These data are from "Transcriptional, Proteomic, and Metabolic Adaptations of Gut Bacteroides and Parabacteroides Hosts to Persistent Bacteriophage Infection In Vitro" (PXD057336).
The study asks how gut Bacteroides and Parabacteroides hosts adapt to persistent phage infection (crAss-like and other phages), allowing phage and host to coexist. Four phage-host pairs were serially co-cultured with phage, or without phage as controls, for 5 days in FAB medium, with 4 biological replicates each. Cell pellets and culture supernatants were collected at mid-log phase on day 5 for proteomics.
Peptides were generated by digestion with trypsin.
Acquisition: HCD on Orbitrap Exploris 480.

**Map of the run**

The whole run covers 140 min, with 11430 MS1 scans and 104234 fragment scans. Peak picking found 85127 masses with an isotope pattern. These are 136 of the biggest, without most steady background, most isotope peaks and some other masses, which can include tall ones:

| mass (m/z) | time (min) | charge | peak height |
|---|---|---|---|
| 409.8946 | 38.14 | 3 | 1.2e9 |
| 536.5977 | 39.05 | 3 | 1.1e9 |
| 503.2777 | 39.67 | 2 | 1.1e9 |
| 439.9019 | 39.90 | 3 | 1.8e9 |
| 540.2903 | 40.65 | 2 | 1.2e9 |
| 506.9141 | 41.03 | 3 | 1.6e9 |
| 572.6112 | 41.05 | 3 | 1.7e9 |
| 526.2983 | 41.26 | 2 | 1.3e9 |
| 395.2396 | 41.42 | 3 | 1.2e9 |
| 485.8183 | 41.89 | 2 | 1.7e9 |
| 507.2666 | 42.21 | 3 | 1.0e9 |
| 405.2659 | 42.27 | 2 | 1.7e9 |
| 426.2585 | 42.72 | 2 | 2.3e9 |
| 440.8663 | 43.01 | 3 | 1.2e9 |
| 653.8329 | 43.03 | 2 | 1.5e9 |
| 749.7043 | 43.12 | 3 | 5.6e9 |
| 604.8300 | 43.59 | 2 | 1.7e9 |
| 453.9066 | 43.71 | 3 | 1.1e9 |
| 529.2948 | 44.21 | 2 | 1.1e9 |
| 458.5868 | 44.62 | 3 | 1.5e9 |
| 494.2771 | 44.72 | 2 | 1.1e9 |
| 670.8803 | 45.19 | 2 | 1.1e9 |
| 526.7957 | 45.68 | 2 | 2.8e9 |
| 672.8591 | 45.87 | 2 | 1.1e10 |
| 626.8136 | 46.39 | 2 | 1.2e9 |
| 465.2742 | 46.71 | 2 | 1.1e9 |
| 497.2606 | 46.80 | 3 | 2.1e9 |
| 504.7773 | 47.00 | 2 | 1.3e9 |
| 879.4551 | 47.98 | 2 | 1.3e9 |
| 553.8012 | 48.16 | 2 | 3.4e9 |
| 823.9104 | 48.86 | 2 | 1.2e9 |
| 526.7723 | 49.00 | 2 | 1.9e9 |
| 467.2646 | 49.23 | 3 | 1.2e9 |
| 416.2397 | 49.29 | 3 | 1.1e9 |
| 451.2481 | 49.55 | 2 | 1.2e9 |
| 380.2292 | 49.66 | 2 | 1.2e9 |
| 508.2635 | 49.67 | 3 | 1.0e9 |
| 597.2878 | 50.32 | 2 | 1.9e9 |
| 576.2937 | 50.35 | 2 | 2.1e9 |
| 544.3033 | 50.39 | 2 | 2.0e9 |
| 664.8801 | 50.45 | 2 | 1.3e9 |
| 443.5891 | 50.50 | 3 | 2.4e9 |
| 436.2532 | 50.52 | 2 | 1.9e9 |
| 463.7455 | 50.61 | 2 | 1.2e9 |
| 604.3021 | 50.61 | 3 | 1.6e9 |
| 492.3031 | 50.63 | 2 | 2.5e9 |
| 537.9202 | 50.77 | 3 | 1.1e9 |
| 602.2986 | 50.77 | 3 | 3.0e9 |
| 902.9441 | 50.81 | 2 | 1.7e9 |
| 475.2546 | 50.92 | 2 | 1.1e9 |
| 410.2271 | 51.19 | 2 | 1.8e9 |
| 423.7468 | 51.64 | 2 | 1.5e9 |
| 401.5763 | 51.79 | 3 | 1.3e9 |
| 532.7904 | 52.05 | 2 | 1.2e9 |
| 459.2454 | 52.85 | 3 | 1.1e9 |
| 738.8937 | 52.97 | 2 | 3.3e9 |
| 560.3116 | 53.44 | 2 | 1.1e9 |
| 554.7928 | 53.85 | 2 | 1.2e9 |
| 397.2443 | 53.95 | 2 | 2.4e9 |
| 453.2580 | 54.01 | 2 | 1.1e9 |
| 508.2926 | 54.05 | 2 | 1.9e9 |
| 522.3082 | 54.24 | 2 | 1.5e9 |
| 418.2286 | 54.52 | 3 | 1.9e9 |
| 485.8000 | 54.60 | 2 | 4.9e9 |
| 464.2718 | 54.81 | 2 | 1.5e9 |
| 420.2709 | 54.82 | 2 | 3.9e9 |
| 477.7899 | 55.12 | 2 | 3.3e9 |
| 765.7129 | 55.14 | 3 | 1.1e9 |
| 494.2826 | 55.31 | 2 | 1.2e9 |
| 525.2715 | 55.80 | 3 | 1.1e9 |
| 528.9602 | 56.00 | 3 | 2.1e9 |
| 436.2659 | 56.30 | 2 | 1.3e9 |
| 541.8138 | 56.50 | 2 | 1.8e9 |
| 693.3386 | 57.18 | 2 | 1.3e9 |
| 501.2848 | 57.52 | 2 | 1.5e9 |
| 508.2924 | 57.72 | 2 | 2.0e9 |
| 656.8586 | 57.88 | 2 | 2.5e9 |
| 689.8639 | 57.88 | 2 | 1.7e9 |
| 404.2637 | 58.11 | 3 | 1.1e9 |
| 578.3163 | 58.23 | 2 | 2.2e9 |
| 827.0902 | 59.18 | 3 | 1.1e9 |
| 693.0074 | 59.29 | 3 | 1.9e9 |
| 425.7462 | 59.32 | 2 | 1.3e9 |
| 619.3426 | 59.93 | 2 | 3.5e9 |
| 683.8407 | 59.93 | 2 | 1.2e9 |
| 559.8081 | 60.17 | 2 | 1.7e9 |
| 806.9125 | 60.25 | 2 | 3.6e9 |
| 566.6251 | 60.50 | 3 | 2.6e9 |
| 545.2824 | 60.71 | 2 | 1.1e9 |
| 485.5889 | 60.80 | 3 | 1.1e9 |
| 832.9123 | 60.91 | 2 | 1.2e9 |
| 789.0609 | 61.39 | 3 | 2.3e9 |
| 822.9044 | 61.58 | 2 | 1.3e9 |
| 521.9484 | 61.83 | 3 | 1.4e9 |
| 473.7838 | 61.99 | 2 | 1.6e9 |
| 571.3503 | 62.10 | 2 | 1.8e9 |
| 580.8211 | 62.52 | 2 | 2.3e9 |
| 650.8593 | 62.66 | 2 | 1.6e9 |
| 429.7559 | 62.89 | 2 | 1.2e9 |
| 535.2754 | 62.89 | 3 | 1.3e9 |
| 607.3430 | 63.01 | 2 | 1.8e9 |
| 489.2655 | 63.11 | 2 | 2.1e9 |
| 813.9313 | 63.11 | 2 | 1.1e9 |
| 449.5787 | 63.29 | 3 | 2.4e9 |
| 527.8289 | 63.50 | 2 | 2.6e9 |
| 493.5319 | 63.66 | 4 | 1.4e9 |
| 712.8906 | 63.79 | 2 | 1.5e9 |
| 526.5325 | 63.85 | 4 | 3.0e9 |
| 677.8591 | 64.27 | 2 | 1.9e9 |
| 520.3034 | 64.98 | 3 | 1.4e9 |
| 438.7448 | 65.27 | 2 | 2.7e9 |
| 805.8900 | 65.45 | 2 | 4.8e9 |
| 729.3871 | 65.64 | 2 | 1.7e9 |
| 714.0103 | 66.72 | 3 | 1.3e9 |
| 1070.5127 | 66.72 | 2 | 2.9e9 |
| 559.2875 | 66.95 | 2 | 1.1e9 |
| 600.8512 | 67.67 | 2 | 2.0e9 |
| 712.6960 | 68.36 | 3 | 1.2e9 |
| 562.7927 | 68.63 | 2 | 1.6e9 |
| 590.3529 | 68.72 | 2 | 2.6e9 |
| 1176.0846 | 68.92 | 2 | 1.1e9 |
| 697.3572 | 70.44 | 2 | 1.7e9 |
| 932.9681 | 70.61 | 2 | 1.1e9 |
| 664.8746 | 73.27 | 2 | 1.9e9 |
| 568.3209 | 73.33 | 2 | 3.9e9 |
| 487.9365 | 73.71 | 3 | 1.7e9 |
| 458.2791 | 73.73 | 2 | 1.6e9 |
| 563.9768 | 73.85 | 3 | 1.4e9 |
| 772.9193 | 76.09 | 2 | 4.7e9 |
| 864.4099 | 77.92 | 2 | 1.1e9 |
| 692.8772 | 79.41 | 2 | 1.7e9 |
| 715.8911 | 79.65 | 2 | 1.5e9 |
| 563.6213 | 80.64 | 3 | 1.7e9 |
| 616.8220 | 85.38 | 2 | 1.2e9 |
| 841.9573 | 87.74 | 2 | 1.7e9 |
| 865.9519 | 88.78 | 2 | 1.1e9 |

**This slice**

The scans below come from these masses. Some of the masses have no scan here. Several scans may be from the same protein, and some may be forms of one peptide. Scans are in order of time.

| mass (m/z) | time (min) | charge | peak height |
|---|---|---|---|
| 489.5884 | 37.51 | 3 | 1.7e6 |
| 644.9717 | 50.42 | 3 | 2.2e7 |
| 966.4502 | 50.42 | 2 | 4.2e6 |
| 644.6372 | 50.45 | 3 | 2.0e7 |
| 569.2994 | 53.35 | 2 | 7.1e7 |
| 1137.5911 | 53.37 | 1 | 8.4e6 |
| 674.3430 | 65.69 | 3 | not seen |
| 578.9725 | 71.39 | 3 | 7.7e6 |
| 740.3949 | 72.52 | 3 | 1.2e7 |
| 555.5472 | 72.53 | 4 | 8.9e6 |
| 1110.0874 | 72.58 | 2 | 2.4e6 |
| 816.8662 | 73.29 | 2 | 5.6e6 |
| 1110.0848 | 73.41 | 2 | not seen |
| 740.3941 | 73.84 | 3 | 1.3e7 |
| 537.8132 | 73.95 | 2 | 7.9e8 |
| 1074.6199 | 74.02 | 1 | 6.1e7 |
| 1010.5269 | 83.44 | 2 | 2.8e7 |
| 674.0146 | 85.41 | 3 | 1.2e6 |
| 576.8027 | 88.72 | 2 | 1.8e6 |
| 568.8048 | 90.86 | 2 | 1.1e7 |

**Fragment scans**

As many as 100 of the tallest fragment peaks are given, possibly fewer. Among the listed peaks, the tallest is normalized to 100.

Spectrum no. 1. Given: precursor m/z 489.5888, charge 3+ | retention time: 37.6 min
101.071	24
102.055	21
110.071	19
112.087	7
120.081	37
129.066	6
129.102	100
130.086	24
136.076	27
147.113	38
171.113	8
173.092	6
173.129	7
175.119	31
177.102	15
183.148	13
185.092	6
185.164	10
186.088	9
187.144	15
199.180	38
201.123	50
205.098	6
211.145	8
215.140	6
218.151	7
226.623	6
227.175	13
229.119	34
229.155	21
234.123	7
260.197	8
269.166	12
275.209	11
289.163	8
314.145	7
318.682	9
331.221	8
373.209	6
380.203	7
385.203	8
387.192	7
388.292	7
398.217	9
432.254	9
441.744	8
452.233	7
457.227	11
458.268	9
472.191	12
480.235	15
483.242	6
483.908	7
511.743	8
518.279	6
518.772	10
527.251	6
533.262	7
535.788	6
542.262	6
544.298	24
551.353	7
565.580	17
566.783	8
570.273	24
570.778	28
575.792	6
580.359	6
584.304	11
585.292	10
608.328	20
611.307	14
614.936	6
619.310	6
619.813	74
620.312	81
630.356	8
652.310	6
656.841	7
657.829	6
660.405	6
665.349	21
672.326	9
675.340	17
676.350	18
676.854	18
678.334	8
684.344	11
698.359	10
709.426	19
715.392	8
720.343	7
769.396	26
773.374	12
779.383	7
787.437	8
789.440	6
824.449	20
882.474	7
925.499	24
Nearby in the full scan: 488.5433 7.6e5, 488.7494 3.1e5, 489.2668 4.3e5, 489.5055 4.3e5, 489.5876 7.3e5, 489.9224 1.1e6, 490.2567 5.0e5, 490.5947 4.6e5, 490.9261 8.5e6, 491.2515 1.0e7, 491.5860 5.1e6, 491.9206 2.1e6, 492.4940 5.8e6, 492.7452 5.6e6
Candidates, best first:
1. VEANQTDSAYLKK, 99%
Annotation: 129.102 y1-18 | 201.123 a2 | 147.113 y1 | 229.119 b2 | 136.076 imm(Y) | 925.499 y8 | 101.071 imm(Q) | 130.086 y1-17 | 102.055 imm(E) | 824.449 y7 | 709.426 y6 | 675.340 y12-18^2 | 611.307 y11-17^2 | 684.344 y12^2 | 275.209 y2 | 584.304 y10^2 | 518.772 y9-17^2 | 388.292 y3 | 314.145 internal ANQ | 483.908 prec-17^3 | 551.353 y4 | 652.310 b12-17^2 | 575.792 y10-17^2 | 518.279 y9-18^2 | 542.262 b5

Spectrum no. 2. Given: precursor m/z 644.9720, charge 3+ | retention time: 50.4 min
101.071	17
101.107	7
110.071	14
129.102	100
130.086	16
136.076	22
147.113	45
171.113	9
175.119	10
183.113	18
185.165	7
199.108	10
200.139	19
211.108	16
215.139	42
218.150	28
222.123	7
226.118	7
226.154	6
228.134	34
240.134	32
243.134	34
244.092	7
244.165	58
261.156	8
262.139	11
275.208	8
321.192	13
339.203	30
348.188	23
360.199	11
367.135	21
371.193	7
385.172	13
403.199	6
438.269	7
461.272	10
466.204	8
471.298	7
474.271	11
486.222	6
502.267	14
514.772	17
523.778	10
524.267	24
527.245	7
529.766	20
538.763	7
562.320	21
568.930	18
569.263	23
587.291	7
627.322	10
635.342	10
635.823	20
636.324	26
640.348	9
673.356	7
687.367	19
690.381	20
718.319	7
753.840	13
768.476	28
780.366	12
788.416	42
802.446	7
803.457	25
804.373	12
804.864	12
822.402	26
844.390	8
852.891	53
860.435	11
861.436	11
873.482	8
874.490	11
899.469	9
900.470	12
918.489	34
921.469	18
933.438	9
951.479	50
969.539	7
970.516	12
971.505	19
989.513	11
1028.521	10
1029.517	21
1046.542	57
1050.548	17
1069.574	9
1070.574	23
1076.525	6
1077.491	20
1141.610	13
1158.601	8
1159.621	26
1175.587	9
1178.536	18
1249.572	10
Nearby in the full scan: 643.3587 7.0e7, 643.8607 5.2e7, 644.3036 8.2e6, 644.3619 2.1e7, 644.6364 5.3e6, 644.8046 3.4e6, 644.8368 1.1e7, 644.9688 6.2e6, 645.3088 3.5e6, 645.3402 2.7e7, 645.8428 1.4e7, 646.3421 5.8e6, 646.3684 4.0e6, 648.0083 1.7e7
Candidates, best first:
1. INPTADAATGC[Carbamidomethyl]GYMAYKK selected as M+1, 90%
Annotation: 129.102 y1-18 | 852.891 y16^2 | 147.113 y1 | 228.134 b2 | 569.263 y16^3+i | 136.076 imm(Y) | 1077.491 y9 | 200.139 a2 | 568.930 y16^3 | 1178.536 y10 | 130.086 y1-17 | 211.108 b2-17 | 753.840 y14^2 | 861.436 y7+i | 860.435 y7 | 1249.572 y11 | 640.348 y5 | 275.208 y2 | 101.107 imm(K) | 718.319 y13^2 | 438.269 y3
Further peaks fit a co-eluting peptide: LEQDLQTLSNK [z=2] - 243.134 b2 | 261.156 y2 | 348.188 y3 | 371.193 b3 | 461.272 y4 | 486.222 b4 | 562.320 y5 | 690.381 y6 | 803.457 y7 | 918.489 y8 | 1028.521 b9 | 1046.542 y9 | 1175.587 y10

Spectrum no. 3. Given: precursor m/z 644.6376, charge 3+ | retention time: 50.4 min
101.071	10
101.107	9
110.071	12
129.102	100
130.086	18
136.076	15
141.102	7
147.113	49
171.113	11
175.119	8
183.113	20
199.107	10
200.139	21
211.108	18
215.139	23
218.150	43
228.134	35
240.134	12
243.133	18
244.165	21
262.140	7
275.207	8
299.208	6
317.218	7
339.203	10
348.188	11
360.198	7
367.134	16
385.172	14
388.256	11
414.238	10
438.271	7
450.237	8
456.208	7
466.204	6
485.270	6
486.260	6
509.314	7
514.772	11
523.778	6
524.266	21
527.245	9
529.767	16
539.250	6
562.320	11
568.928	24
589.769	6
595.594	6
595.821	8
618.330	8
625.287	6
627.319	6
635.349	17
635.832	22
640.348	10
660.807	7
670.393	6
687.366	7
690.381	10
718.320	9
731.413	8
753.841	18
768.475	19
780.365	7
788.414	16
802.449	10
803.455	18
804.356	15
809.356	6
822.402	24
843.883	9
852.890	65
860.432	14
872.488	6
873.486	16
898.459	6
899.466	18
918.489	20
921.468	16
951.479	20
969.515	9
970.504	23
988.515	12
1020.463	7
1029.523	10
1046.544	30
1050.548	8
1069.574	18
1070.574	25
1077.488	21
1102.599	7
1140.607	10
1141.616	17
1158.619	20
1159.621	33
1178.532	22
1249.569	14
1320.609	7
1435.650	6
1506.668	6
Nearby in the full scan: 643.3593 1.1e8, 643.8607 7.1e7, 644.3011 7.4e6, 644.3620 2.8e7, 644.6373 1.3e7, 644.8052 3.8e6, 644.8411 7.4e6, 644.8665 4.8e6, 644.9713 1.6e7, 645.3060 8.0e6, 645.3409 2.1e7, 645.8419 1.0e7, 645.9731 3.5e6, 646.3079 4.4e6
Candidates, best first:
1. INPTADAATGC[Carbamidomethyl]GYMAYKK, 99%
Annotation: 129.102 y1-18 | 852.890 y16^2 | 147.113 y1 | 228.134 b2 | 568.928 y16^3 | 1178.532 y10 | 1077.488 y9 | 200.139 a2 | 130.086 y1-17 | 753.841 y14^2 | 211.108 b2-17 | 136.076 imm(Y) | 804.356 y15^2 | 860.432 y7 | 385.172 internal PTAD | 1249.569 y11 | 640.348 y5 | 843.883 y16-18^2 | 101.107 imm(K) | 527.245 internal PTADAA | 718.320 y13^2 | 275.207 y2 | 1320.609 y12 | 1020.463 y8 | 660.807 y12^2 | 456.208 internal PTADA | 438.271 y3 | 539.250 y9^2 | 589.769 y10^2 | 625.287 y11^2 | 1506.668 y14
Further peaks fit a co-eluting peptide: KGLDAALNDAVAK [z=2] - 218.150 y2 | 299.208 b3 | 317.218 y3 | 388.256 y4 | 485.270 b5 | 872.488 y9 | 898.459 b9

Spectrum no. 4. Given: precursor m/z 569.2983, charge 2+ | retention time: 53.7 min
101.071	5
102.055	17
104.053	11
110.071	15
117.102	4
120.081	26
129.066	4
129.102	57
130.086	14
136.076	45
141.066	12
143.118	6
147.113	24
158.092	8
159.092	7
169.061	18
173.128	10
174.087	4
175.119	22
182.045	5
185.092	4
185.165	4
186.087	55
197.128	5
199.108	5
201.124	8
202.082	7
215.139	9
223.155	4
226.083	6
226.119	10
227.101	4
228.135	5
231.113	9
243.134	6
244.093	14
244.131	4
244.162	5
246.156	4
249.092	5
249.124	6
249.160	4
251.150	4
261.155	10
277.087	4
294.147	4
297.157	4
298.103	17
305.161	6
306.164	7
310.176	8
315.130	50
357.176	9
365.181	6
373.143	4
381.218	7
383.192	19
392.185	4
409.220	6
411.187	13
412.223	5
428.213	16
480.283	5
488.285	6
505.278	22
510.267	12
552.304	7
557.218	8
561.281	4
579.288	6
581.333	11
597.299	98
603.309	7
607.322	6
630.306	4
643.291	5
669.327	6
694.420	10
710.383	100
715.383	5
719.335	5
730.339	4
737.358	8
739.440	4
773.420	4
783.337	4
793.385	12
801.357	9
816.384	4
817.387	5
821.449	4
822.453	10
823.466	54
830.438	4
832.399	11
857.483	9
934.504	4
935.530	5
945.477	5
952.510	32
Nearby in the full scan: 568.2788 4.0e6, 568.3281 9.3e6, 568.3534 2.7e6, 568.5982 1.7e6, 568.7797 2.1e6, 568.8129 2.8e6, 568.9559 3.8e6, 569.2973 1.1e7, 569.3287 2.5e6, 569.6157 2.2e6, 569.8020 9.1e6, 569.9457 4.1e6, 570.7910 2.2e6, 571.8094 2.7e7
Candidates, best first:
1. ANELISTYAR, 99%
Annotation: 710.383 y6 | 597.299 y5 | 186.087 b2 | 823.466 y7 | 315.130 b3 | 136.076 imm(Y) | 952.510 y8 | 175.119 y1 | 169.061 b2-17 | 298.103 b3-17 | 102.055 imm(E) | 428.213 b4 | 244.093 internal NE | 411.187 b4-17 | 510.267 y4 | 173.128 internal IS-28 | 215.139 internal EL-28 | 357.176 internal NEL | 158.092 a2 | 201.124 internal IS | 243.134 internal EL | 579.288 y5-18 | 409.220 y3 | 226.083 internal NE-18 | 246.156 y2 | 934.504 y8-18
Further peaks fit a co-eluting peptide: HILNEEGLGTSYM[Oxidation]AR [z=3] - 251.150 b2 | 607.322 b5 | 643.291 y5 | 793.385 b7 | 801.357 y7

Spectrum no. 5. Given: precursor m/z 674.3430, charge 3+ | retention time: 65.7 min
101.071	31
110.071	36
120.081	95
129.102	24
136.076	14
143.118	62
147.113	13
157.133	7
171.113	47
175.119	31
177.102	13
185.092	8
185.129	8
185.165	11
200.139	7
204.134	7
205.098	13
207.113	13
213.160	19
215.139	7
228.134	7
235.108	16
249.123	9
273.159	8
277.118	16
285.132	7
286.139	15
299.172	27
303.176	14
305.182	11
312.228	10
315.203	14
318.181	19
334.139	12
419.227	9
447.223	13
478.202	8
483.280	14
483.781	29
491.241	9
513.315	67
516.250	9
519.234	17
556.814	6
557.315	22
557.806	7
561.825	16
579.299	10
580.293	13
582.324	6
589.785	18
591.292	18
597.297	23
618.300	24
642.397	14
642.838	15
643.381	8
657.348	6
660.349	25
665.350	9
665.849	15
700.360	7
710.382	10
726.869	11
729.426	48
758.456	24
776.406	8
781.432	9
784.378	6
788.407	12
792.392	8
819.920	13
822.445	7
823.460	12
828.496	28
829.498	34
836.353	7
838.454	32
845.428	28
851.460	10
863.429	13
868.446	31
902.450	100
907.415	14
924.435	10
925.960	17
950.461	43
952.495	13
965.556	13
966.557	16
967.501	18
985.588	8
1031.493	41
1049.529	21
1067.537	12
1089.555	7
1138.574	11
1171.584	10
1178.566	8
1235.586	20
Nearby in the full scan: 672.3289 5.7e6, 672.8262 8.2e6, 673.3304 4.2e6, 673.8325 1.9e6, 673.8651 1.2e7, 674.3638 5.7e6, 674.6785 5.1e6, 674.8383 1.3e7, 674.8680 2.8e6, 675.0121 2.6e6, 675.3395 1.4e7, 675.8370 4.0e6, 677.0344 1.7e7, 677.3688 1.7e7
Compared with scan 4, this peptide measures about 883.43 Da heavier. Recurring here: that scan's y1, y5, y6 and y7.
Candidates, best first:
1. AVDPSVADKAN[Deamidated]ELISTYAR, 98%
Annotation: 143.118 a2 | 171.113 b2 | 868.446 y16^2 | 175.119 y1 | 597.297 y5 | 1049.529 y9-18 | 925.960 y17^2 | 286.139 b3 | 136.076 imm(Y) | 819.920 y15^2 | 823.460 y7 | 1067.537 y9 | 726.869 y13^2 | 1138.574 y10 | 710.382 y6 | 579.299 y16^3 | 776.406 y14^2

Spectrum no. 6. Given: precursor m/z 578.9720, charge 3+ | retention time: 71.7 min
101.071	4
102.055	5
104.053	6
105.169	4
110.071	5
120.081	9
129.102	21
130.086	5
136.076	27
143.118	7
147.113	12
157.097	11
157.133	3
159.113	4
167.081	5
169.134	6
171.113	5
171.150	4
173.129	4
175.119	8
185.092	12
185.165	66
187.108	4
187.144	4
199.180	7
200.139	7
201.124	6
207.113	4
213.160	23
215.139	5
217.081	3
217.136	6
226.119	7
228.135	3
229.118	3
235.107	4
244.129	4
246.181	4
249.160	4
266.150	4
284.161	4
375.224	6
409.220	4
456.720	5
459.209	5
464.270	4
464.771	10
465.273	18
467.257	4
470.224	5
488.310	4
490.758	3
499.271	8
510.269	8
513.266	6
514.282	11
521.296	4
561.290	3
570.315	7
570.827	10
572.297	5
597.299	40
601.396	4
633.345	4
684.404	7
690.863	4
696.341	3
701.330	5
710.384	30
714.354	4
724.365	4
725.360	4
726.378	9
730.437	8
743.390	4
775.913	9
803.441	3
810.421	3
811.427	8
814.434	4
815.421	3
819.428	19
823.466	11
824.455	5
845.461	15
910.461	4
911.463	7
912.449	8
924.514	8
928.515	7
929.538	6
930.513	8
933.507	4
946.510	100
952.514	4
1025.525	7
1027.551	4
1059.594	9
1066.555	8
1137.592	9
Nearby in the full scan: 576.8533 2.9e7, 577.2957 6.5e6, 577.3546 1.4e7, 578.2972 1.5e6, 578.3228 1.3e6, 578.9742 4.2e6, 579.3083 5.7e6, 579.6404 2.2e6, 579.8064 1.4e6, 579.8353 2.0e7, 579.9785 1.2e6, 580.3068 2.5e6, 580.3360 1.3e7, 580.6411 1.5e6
Compared with scan 4, this peptide measures about 597.31 Da heavier. The peaks in common include scan 4's y1, y3, y4, y5, y6, y7 and y8. Moved by the same mass: that scan's b3 to 912.449 (b9 here), b4 to 1025.525 (b10 here).
Candidates, best first:
1. PSVADKANELISTYAR, 99%
Annotation: 597.299 y5 | 710.384 y6 | 136.076 imm(Y) | 819.428 y15^2 | 185.092 b2 | 823.466 y7 | 157.097 a2 | 726.378 y13^2 | 775.913 y14^2 | 1137.592 y10 | 1066.555 y9 | 912.449 b9 | 175.119 y1 | 510.269 y4 | 1025.525 b10 | 513.266 b10^2 | 102.055 imm(E) | 167.081 b2-18 | 470.224 b5 | 633.345 y11^2 | 952.514 y8 | 266.150 b3-18 | 690.863 y12^2 | 284.161 b3 | 409.220 y3 | 810.421 y15-18^2 | 561.290 b11-17^2

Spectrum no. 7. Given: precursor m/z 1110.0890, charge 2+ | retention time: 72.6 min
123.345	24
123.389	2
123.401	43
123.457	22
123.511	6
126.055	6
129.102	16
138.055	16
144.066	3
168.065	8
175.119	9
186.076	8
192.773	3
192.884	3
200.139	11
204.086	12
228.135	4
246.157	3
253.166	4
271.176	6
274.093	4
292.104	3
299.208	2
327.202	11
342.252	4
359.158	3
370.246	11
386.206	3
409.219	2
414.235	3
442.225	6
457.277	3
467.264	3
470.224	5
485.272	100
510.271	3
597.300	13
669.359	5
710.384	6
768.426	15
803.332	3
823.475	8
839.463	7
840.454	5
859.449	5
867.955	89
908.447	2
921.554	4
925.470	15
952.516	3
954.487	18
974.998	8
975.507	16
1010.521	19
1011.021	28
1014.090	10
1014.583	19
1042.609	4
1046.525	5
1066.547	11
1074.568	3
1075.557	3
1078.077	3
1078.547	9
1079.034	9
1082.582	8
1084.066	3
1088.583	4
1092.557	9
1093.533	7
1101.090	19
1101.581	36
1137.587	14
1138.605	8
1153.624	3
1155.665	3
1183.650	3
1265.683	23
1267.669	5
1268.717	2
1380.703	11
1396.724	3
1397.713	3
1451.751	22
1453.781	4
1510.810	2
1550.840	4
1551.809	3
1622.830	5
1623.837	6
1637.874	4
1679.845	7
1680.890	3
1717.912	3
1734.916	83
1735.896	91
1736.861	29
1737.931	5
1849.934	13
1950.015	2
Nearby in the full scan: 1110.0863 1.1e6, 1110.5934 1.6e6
Against scan 6, this peptide measures about 484.27 Da heavier. The peaks in common include scan 6's y3, y4, y5, y6, y7, y8, y9 and y10. Moved by the same mass: scan 6's b2 to 669.359 (b7 here), b3 to 768.426 (b8 here), b5 to 954.487 (b10 here), b9 to 1396.724 (b14 here).
Candidates, best first:
1. AKAVDPSVADKANELISTYAR, 99%
Annotation: 485.272 b5 | 867.955 y16^2 | 1734.916 y16 | 1101.581 prec-17^2 | 1011.021 y19^2+i | 1265.683 y11 | 1451.751 y13 | 1010.521 y19^2 | 1101.090 prec-18^2 | 954.487 b10 | 975.507 y18^2+i | 925.470 y17^2 | 768.426 b8 | 1137.587 y10 | 1849.934 y17 | 597.300 y5 | 200.139 b2 | 1066.547 y9 | 1380.703 y12 | 370.246 b4 | 175.119 y1 | 974.998 y18^2 | 1082.582 b11 | 823.475 y7 | 839.463 b9 | 710.384 y6 | 271.176 b3 | 859.449 y16-17^2 | 470.224 internal PSVAD | 669.359 b7 | 1267.669 b13 | 1550.840 y14 | 1637.874 y15 | 342.252 a4 | 253.166 b3-18 | 414.235 internal KAVD | 1153.624 b12 | 386.206 internal ADKA | 952.516 y8 | 467.264 b5-18 | 457.277 a5 | 1074.568 y20^2 | 1396.724 b14 | 510.271 y4 | 246.157 y2 | 409.219 y3 | 299.208 internal KAV

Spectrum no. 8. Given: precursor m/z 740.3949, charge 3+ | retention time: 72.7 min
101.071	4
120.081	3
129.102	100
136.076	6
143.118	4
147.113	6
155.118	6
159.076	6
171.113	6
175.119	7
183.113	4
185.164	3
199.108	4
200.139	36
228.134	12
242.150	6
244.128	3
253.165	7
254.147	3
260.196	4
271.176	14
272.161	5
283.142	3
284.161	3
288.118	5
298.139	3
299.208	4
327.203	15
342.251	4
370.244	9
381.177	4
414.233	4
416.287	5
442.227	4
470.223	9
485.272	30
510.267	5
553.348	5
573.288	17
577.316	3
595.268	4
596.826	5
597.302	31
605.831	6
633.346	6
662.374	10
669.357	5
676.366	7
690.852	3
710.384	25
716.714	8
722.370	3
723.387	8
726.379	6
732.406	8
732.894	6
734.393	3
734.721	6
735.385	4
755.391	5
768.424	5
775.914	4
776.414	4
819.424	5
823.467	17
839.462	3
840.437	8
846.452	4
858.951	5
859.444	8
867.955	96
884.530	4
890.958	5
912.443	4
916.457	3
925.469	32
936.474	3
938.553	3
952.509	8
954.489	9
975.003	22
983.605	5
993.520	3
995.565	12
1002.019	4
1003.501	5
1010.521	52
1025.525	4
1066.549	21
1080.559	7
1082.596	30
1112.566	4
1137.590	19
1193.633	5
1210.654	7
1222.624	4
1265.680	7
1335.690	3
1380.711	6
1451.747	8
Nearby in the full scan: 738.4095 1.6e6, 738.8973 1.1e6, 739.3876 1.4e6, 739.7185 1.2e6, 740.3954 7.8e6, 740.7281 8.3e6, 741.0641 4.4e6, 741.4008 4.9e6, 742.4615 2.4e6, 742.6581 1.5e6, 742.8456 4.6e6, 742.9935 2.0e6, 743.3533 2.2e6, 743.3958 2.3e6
The same neutral mass as scan 7, at another charge and at about the same time. Shared peaks include that scan's y10, y11, y12, y13, y16^2, y17^2, y18^2 and y19^2.
Candidates, best first:
1. AKAVDPSVADKANELISTYAR, 99%
Annotation: 867.955 y16^2 | 1010.521 y19^2 | 200.139 b2 | 925.469 y17^2 | 597.302 y5 | 485.272 b5 | 710.384 y6 | 975.003 y18^2 | 1066.549 y9 | 1137.590 y10 | 823.467 y7 | 271.176 b3 | 370.244 b4 | 470.223 internal PSVAD | 954.489 b10 | 952.509 y8 | 1451.747 y13 | 716.714 y20^3 | 859.444 y16-17^2 | 253.165 b3-18 | 1265.680 y11 | 175.119 y1 | 633.346 y11^2 | 1380.711 y12 | 171.113 internal AV | 726.379 y13^2 | 136.076 imm(Y) | 734.721 prec-17^3 | 510.267 y4 | 819.424 y15^2 | 768.424 b8 | 669.357 b7 | 858.951 y16-18^2 | 183.113 b2-17 | 776.414 y14^2+i | 414.233 internal KAVD | 775.914 y14^2 | 342.251 a4 | 143.118 internal AV-28 | 846.452 b17-18^2 | 299.208 internal KAV | 916.457 y17-18^2 | 839.462 b9 | 734.393 prec-18^3 | 244.128 internal DK | 254.147 b3-17 | 936.474 b10-18 | 577.316 b12^2 | 284.161 internal PSV

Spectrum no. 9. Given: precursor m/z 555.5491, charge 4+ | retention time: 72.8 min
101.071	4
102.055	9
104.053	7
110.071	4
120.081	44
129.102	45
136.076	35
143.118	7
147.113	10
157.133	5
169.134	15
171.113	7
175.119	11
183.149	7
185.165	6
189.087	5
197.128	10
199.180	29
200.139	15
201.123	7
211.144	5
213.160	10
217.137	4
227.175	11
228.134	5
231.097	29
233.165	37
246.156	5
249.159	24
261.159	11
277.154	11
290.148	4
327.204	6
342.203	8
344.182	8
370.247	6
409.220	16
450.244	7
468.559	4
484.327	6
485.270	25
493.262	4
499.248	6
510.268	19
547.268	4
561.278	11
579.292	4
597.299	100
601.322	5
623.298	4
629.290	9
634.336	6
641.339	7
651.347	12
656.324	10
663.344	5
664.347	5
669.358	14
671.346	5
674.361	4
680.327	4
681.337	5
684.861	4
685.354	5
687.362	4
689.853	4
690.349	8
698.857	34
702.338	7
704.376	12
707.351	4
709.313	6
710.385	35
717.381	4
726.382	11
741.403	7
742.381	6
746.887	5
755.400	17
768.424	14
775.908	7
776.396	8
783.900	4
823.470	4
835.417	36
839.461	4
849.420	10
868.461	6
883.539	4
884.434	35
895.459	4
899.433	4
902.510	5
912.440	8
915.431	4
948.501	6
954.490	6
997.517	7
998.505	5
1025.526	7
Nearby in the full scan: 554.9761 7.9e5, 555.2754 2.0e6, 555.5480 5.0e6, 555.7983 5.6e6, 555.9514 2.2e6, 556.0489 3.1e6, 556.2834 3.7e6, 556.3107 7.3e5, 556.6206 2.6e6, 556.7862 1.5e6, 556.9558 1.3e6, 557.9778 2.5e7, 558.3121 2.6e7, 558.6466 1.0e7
Same neutral mass as scan 7, at another charge and at about the same time. Recurring here: scan 7's b10, y1, y2, y3, y4, y5, y6 and y7.
Candidates, best first:
1. AKAVDPSVADKANELISTYAR, 99%
Annotation: 597.299 y5 | 136.076 imm(Y) | 710.385 y6 | 698.857 b14^2 | 485.270 b5 | 510.268 y4 | 755.400 b15^2 | 409.220 y3 | 200.139 b2 | 669.358 b7 | 768.424 b8 | 651.347 b7-18 | 726.382 y13^2 | 175.119 y1 | 102.055 imm(E) | 690.349 b14-17^2 | 775.908 y14^2 | 370.247 b4 | 634.336 b13^2 | 954.490 b10 | 746.887 b15-17^2 | 246.156 y2 | 290.148 y5-18^2 | 579.292 y5-18 | 839.461 b9 | 823.470 y7 | 689.853 b14-18^2

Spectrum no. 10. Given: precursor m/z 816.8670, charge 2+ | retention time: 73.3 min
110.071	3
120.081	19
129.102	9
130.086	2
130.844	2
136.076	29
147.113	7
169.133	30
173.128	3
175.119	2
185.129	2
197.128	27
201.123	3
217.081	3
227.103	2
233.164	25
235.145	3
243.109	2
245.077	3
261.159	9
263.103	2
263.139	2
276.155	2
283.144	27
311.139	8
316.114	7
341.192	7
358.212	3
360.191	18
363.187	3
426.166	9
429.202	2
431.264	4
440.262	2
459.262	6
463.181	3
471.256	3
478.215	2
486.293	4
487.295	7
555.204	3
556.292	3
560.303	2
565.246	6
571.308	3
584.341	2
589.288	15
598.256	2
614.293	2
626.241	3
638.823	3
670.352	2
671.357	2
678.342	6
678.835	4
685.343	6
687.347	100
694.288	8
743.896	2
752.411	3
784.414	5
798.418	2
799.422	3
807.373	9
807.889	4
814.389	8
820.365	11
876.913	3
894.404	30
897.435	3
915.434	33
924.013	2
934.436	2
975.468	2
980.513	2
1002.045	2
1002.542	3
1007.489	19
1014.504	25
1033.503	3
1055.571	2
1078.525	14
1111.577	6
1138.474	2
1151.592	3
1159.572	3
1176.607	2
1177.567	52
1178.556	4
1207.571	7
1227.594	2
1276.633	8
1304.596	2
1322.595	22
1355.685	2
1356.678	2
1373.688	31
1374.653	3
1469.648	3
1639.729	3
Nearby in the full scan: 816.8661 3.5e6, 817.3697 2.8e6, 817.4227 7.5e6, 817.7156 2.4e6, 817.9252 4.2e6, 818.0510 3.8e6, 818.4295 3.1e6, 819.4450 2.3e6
Candidates, best first:
1. YFDEALSLESDSEK, 99%
Annotation: 894.404 y8 | 136.076 imm(Y) | 283.144 a2 | 1322.595 y12 | 1007.489 y9 | 120.081 imm(F) | 1078.525 y10 | 807.373 y7 | 426.166 b3 | 129.102 y1-18 | 311.139 b2 | 694.288 y6 | 1207.571 y11 | 147.113 y1 | 316.114 internal DEA | 565.246 y5 | 463.181 internal FDEA | 363.187 y3 | 626.241 b5 | 555.204 b4 | 276.155 y2 | 130.086 y1-17 | 478.215 y4
Further peaks fit a co-eluting peptide: FIPVYVTENMVGHK [z=2] - 261.159 b2 | 341.192 y3 | 358.212 b3 | 440.262 y4 | 685.343 y6 | 814.389 y7 | 915.434 y8 | 1014.504 y9 | 1177.567 y10 | 1276.633 y11 | 1373.688 y12

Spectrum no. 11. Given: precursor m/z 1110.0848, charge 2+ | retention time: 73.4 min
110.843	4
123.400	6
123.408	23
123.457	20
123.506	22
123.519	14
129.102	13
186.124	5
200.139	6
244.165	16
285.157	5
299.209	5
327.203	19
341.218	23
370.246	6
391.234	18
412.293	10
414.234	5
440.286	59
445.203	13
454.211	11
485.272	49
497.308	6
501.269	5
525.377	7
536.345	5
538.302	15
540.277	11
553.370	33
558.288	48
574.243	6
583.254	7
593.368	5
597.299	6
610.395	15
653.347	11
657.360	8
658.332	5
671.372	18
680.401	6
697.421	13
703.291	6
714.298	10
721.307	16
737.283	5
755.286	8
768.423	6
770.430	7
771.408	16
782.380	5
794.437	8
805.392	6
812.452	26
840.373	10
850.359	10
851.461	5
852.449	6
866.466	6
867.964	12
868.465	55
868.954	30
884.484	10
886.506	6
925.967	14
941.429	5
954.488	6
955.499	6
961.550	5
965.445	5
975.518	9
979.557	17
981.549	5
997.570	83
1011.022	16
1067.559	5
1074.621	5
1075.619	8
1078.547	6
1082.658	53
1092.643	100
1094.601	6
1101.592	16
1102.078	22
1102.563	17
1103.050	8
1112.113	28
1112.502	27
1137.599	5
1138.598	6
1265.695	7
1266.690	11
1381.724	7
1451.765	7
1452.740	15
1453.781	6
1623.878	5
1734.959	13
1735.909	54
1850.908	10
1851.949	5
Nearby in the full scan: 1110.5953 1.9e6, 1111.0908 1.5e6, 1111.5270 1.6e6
Same neutral mass as scan 8, at another charge. Recurring here: that scan's b5, b8, b10, y5, y10, y11, y13 and y16^2.
Candidates, best first:
1. AKAVDPSVADKANELISTYAR, 90%
Annotation: 485.272 b5 | 1101.592 prec-17^2 | 867.964 y16^2 | 1265.695 y11 | 1451.765 y13 | 200.139 b2 | 1138.598 y10+i | 955.499 b10+i | 954.488 b10 | 370.246 b4 | 768.423 b8 | 597.299 y5 | 1137.599 y10

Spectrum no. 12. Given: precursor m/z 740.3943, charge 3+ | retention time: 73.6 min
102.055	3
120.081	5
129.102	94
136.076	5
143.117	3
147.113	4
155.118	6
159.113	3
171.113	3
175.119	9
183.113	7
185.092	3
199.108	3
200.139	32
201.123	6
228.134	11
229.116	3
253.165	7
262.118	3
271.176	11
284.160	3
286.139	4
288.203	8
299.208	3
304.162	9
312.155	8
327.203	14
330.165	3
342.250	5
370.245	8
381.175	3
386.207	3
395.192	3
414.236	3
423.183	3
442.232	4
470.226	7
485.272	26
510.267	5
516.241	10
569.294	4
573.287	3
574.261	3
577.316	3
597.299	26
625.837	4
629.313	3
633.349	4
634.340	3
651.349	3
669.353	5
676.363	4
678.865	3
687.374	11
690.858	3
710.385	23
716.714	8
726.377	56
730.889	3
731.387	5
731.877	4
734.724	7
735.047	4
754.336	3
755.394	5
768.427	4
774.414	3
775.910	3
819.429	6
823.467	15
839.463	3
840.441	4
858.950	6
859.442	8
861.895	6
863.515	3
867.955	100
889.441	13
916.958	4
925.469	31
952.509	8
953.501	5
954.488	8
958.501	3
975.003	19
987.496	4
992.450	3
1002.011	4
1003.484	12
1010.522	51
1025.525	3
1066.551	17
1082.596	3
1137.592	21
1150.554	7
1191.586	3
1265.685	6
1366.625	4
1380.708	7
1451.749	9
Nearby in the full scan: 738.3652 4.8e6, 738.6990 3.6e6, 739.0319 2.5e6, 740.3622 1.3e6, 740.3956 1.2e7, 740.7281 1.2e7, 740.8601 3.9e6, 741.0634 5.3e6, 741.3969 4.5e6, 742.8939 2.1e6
Same precursor as scan 8. Recurring here: scan 8's y13^2, y14^2, y15^2, y16^2, y17^2, y18^2, y19^2 and y20^3.
Candidates, best first:
1. AKAVDPSVADKANELISTYAR, 99%
Annotation: 867.955 y16^2 | 726.377 y13^2 | 1010.522 y19^2 | 200.139 b2 | 925.469 y17^2 | 597.299 y5 | 485.272 b5 | 710.385 y6 | 1137.592 y10 | 975.003 y18^2 | 1066.551 y9 | 823.467 y7 | 271.176 b3 | 175.119 y1 | 1451.749 y13 | 370.245 b4 | 859.442 y16-17^2 | 952.509 y8 | 716.714 y20^3 | 954.488 b10 | 312.155 internal VDP | 183.113 b2-17 | 1380.708 y12 | 734.724 prec-17^3 | 253.165 b3-18 | 470.226 internal PSVAD | 1265.685 y11 | 819.429 y15^2 | 858.950 y16-18^2 | 136.076 imm(Y) | 342.250 a4 | 669.353 b7 | 755.394 b15^2 | 510.267 y4 | 768.427 b8 | 1002.011 y19-17^2 | 286.139 internal AVD | 569.294 y10^2 | 916.958 y17-17^2 | 633.349 y11^2 | 299.208 internal KAV | 414.236 internal KAVD | 284.160 internal PSV | 775.910 y14^2 | 143.117 internal AV-28 | 690.858 y12^2 | 185.092 internal PS | 577.316 b12^2 | 634.340 b13^2 | 171.113 internal AV | 839.463 b9 | 102.055 imm(E) | 651.349 b7-18
Further peaks fit a co-eluting peptide: ISEFNYPLPDER [z=2] - 201.123 b2 | 304.162 y2 | 330.165 b3 | 516.241 y4 | 754.336 b6 | 889.441 y7 | 1003.484 y8 | 1150.554 y9 | 1366.625 y11

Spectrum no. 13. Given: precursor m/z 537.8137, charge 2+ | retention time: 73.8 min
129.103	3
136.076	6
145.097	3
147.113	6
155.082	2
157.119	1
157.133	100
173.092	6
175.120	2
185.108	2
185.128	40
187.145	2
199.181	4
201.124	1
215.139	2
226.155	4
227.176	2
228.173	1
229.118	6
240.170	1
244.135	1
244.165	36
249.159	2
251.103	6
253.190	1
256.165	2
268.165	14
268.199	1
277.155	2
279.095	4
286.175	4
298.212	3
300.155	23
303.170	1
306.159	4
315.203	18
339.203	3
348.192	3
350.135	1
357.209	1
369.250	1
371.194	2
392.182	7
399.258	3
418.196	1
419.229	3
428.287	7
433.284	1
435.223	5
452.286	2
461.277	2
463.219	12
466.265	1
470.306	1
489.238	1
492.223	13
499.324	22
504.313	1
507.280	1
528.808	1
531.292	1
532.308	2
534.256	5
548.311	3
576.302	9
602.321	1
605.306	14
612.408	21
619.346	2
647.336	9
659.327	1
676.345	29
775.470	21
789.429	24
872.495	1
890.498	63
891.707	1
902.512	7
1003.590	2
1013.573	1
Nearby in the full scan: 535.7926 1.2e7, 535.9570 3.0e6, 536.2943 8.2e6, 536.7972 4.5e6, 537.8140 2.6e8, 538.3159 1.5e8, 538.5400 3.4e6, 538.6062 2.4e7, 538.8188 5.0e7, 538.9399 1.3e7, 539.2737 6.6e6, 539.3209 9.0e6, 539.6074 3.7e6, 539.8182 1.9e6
Candidates, best first:
1. ALDYIALAPK, 99%
Annotation: 157.133 a2 | 890.498 y8 | 185.128 b2 | 244.165 y2 | 300.155 b3 | 499.324 y5 | 612.408 y6 | 775.470 y7 | 315.203 y3 | 463.219 b4 | 576.302 b5 | 647.336 b6 | 392.182 internal LDY | 428.287 y4 | 136.076 imm(Y) | 251.103 internal DY-28 | 229.118 internal LD | 147.113 y1 | 435.223 a4 | 279.095 internal DY | 226.155 y2-18 | 298.212 internal IAL | 548.311 a5 | 348.192 internal YIA | 129.103 y1-18 | 1003.590 y9 | 619.346 a6 | 256.165 internal ALA | 277.155 internal YI | 249.159 internal YI-28 | 461.277 internal YIAL | 528.808 prec-18^2 | 369.250 internal IALA | 201.124 internal LD-28 | 872.495 y8-18
Further peaks fit a co-eluting peptide: ATILALGEMR [z=2] - 173.092 b2 | 175.120 y1 | 286.175 b3 | 306.159 y2 | 399.258 b4 | 492.223 y4 | 605.306 y5 | 676.345 y6 | 789.429 y7 | 902.512 y8

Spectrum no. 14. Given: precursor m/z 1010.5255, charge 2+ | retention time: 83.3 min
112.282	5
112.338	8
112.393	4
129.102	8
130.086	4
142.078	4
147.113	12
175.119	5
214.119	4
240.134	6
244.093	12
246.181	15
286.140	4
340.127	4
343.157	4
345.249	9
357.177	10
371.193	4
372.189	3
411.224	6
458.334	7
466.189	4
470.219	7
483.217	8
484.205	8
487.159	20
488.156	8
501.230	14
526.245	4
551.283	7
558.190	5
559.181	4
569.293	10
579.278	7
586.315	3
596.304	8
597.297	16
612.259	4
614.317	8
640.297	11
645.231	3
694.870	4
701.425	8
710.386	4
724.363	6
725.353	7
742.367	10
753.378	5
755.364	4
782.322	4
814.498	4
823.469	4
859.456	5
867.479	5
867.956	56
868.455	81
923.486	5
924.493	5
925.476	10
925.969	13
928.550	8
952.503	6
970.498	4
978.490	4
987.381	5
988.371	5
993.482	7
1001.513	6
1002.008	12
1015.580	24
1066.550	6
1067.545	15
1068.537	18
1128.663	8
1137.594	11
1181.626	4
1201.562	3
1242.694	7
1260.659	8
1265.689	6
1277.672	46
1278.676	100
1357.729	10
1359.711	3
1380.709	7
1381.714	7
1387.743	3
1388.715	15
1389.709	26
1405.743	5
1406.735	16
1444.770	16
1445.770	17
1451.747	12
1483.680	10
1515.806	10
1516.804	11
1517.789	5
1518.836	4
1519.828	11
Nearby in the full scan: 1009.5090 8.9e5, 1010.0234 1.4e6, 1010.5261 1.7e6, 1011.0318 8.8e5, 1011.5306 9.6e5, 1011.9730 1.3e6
Against scan 5, the neutral mass is about 0.97 Da lighter. Recurring here: scan 5's b3, y1, y5, y6 and y7. Moved by the same mass, divided by the ion's charge: scan 5's y9 to 1066.550, y10 to 1137.594, y16^2 to 867.956, y17^2 to 925.476.
Candidates, best first:
1. AVDPSVADKANELISTYAR, 99%
Annotation: 868.455 y16^2+i | 867.956 y16^2 | 1068.537 b11 | 1406.735 b14-17 | 597.297 y5 | 925.969 y17^2+i | 1002.008 prec-17^2 | 1451.747 y13 | 1137.594 y10 | 925.476 y17^2 | 357.177 internal NEL | 569.293 b6 | 579.278 y5-18 | 1381.714 y12+i | 470.219 b5 | 1380.709 y12 | 551.283 b6-18 | 1265.689 y11 | 1001.513 prec-18^2 | 1066.550 y9 | 952.503 y8 | 859.456 y16-17^2 | 1405.743 b14-18 | 175.119 y1 | 286.140 b3 | 755.364 b8 | 823.469 y7 | 710.386 y6
Further peaks fit a co-eluting peptide: EGGNM[Oxidation]ASDNLSNLNELVVK [z=2] - 147.113 y1 | 244.093 b3 | 246.181 y2 | 345.249 y3 | 458.334 y4 | 701.425 y6 | 814.498 y7 | 928.550 y8 | 1015.580 y9 | 1128.663 y10 | 1357.729 y12 | 1444.770 y13 | 1515.806 y14

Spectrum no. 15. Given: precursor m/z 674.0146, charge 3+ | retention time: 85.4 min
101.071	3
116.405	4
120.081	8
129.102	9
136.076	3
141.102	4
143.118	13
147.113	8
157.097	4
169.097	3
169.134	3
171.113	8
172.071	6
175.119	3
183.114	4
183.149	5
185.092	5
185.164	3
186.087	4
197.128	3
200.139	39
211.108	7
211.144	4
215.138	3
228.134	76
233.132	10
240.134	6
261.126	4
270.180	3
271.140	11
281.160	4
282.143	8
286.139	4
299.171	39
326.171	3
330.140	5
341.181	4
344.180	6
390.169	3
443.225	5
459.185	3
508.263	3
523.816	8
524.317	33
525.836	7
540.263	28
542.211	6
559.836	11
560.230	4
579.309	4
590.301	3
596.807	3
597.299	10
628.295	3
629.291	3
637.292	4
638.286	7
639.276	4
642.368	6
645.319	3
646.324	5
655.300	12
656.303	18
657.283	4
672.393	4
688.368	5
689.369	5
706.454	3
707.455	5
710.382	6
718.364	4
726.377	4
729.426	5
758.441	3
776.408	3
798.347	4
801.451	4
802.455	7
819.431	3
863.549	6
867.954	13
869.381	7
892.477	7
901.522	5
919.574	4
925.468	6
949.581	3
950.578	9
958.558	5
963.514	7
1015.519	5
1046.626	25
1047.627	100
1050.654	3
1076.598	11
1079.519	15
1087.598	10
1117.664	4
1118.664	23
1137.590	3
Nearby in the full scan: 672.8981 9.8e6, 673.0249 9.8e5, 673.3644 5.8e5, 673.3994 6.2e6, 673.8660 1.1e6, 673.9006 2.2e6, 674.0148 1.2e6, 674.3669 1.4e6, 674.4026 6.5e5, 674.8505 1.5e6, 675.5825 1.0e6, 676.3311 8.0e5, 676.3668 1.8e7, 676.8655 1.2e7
The same neutral mass as scan 14, in a different charge state, but 2 min later. Shared peaks include scan 14's b3, y1, y5, y6, y10, y16^2 and y17^2.
Candidates, best first:
1. AVDPSVADKANELISTYAR, 90%
Annotation: 867.954 y16^2 | 143.118 a2 | 597.299 y5 | 171.113 b2 | 925.468 y17^2 | 710.382 y6 | 726.377 y13^2 | 286.139 b3 | 136.076 imm(Y) | 819.431 y15^2 | 175.119 y1 | 1137.590 y10
Further peaks fit a co-eluting peptide: NLAPSGVTFVIVK [z=2] - 147.113 y1 | 228.134 b2 | 299.171 b3 | 706.454 y6 | 1046.626 y10 | 1117.664 y11

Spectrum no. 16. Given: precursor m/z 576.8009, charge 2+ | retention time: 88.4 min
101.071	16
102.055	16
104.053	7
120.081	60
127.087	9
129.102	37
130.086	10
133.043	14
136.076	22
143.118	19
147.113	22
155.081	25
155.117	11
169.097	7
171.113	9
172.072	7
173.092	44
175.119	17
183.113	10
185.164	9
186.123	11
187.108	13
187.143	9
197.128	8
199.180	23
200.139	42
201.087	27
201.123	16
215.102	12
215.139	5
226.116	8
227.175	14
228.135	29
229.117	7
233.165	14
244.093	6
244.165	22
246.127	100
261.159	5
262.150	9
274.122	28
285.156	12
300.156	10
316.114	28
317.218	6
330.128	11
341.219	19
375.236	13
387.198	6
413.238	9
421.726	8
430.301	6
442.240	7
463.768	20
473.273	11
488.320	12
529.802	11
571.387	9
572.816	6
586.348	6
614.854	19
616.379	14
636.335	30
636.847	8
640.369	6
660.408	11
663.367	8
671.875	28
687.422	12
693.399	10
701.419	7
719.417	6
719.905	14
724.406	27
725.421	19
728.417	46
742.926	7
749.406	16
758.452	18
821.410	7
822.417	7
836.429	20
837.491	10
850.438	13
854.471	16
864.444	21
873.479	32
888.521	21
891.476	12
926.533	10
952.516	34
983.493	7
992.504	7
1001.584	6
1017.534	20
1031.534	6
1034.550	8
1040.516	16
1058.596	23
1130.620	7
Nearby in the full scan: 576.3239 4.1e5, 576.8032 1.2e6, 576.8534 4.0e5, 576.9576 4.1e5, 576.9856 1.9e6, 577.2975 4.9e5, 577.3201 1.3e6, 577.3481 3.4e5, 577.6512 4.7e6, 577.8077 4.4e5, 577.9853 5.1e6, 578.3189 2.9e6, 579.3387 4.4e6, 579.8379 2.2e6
Candidates, best first:
1. AEDLFM[Oxidation]LGIK, 99%
Annotation: 120.081 imm(F) | 173.092 a2 | 129.102 y1-18 | 952.516 y8 | 316.114 b3 | 201.087 b2 | 724.406 y6 | 147.113 y1 | 888.521 y8-64 | 102.055 imm(E) | 660.408 y6-64 | 837.491 y7 | 130.086 y1-17 | 104.053 imm(M) | 430.301 y4 | 317.218 y3
Further peaks fit a co-eluting peptide: C[Carbamidomethyl]ILNGLGKDAAQIISR [z=3] - 175.119 y1 | 262.150 y2 | 274.122 b2 | 375.236 y3 | 488.320 y4 | 616.379 y5 | 758.452 y7 | 873.479 y8 | 1058.596 y10

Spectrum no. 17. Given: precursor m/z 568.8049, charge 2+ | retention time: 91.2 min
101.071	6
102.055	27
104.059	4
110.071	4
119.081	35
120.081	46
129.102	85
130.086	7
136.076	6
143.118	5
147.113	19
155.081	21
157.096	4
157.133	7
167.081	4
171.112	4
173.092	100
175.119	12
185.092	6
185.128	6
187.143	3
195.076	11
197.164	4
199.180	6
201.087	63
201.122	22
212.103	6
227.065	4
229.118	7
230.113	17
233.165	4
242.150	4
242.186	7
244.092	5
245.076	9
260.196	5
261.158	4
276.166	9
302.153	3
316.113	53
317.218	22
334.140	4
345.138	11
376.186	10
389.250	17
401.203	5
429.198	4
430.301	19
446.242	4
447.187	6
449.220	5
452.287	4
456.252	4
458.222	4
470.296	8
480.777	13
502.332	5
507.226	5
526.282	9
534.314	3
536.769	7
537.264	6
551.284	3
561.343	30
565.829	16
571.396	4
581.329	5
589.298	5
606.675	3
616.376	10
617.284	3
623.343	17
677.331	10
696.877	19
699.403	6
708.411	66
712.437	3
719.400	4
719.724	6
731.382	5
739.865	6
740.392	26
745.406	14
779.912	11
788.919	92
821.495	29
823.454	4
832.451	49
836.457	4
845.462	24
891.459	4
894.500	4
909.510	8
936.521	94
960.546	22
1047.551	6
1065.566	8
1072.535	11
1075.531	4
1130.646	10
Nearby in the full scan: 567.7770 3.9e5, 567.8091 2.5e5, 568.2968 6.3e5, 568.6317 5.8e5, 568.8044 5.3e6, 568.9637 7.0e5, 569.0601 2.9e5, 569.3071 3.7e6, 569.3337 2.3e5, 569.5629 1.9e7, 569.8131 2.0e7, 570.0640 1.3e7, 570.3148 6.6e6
Against scan 16, the neutral mass is about 15.99 Da lighter. Shared peaks include scan 16's b2, b3, y1, y3 and y4. Moved by the same mass: that scan's y6 to 708.411, y7 to 821.495, y8 to 936.521.
Candidates, best first:
1. AEDLFMLGIK, 99%
Annotation: 173.092 a2 | 936.521 y8 | 129.102 y1-18 | 708.411 y6 | 201.087 b2 | 316.113 b3 | 120.081 imm(F) | 561.343 y5 | 821.495 y7 | 102.055 imm(E) | 317.218 y3 | 430.301 y4 | 147.113 y1 | 376.186 internal DLF | 1065.566 y9 | 242.186 y2-18 | 130.086 y1-17 | 1047.551 y9-18 | 507.226 internal DLFM | 260.196 y2 | 449.220 internal FMLG | 401.203 a4 | 429.198 b4 | 302.153 internal MLG
Further peaks fit a co-eluting peptide: TQDIKLPSFDGLKSENIITR [z=4] - 175.119 y1 | 230.113 b2 | 276.166 y2 | 345.138 b3 | 389.250 y3 | 458.222 b4 | 502.332 y4 | 616.376 y5 | 699.403 b6 | 832.451 y7 | 960.546 y8 | 1130.646 y10

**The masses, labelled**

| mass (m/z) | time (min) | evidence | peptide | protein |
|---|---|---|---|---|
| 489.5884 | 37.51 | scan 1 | VEANQTDSAYLKK | Uncharacterized protein (A0A412PGV5) |
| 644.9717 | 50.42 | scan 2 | INPTADAATGC[Carbamidomethyl]GYMAYKK selected as M+1 | Uncharacterized protein (A0A412PGV5) |
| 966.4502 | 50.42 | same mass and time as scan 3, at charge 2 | INPTADAATGC[Carbamidomethyl]GYMAYKK | Uncharacterized protein (A0A412PGV5) |
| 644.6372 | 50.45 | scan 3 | INPTADAATGC[Carbamidomethyl]GYMAYKK | Uncharacterized protein (A0A412PGV5) |
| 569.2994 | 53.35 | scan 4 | ANELISTYAR | Uncharacterized protein (A0A412PGV5) |
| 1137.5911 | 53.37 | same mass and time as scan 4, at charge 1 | ANELISTYAR | Uncharacterized protein (A0A412PGV5) |
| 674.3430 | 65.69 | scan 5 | AVDPSVADKAN[Deamidated]ELISTYAR | Uncharacterized protein (A0A412PGV5) |
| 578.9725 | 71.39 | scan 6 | PSVADKANELISTYAR | Uncharacterized protein (A0A412PGV5) |
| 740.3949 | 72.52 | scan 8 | AKAVDPSVADKANELISTYAR | Uncharacterized protein (A0A412PGV5) |
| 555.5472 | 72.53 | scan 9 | AKAVDPSVADKANELISTYAR | Uncharacterized protein (A0A412PGV5) |
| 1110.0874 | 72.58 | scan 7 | AKAVDPSVADKANELISTYAR | Uncharacterized protein (A0A412PGV5) |
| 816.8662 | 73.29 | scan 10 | YFDEALSLESDSEK | Uncharacterized protein (A0A412PGV5) |
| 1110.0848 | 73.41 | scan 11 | AKAVDPSVADKANELISTYAR | Uncharacterized protein (A0A412PGV5) |
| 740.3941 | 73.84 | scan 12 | AKAVDPSVADKANELISTYAR | Uncharacterized protein (A0A412PGV5) |
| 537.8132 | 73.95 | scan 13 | ALDYIALAPK | Uncharacterized protein (A0A412PGV5) |
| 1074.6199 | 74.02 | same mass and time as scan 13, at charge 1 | ALDYIALAPK | Uncharacterized protein (A0A412PGV5) |
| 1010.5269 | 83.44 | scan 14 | AVDPSVADKANELISTYAR | Uncharacterized protein (A0A412PGV5) |
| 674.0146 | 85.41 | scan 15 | AVDPSVADKANELISTYAR | Uncharacterized protein (A0A412PGV5) |
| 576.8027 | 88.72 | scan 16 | AEDLFM[Oxidation]LGIK | Uncharacterized protein (A0A412PGV5) |
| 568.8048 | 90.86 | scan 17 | AEDLFMLGIK | Uncharacterized protein (A0A412PGV5) |

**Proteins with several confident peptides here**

- Scans 1, 2, 3, 4, 5, 6, 7, 8, 9, 10, 11, 12, 13, 14, 15, 16 and 17: 9 peptides of Uncharacterized protein (DWX27_04365, A0A412PGV5, Bacteroides intestinalis). These scans cover residues 126-135, 239-251, 277-294, 303-316, 389-409 and 414-423 of its 441 residues.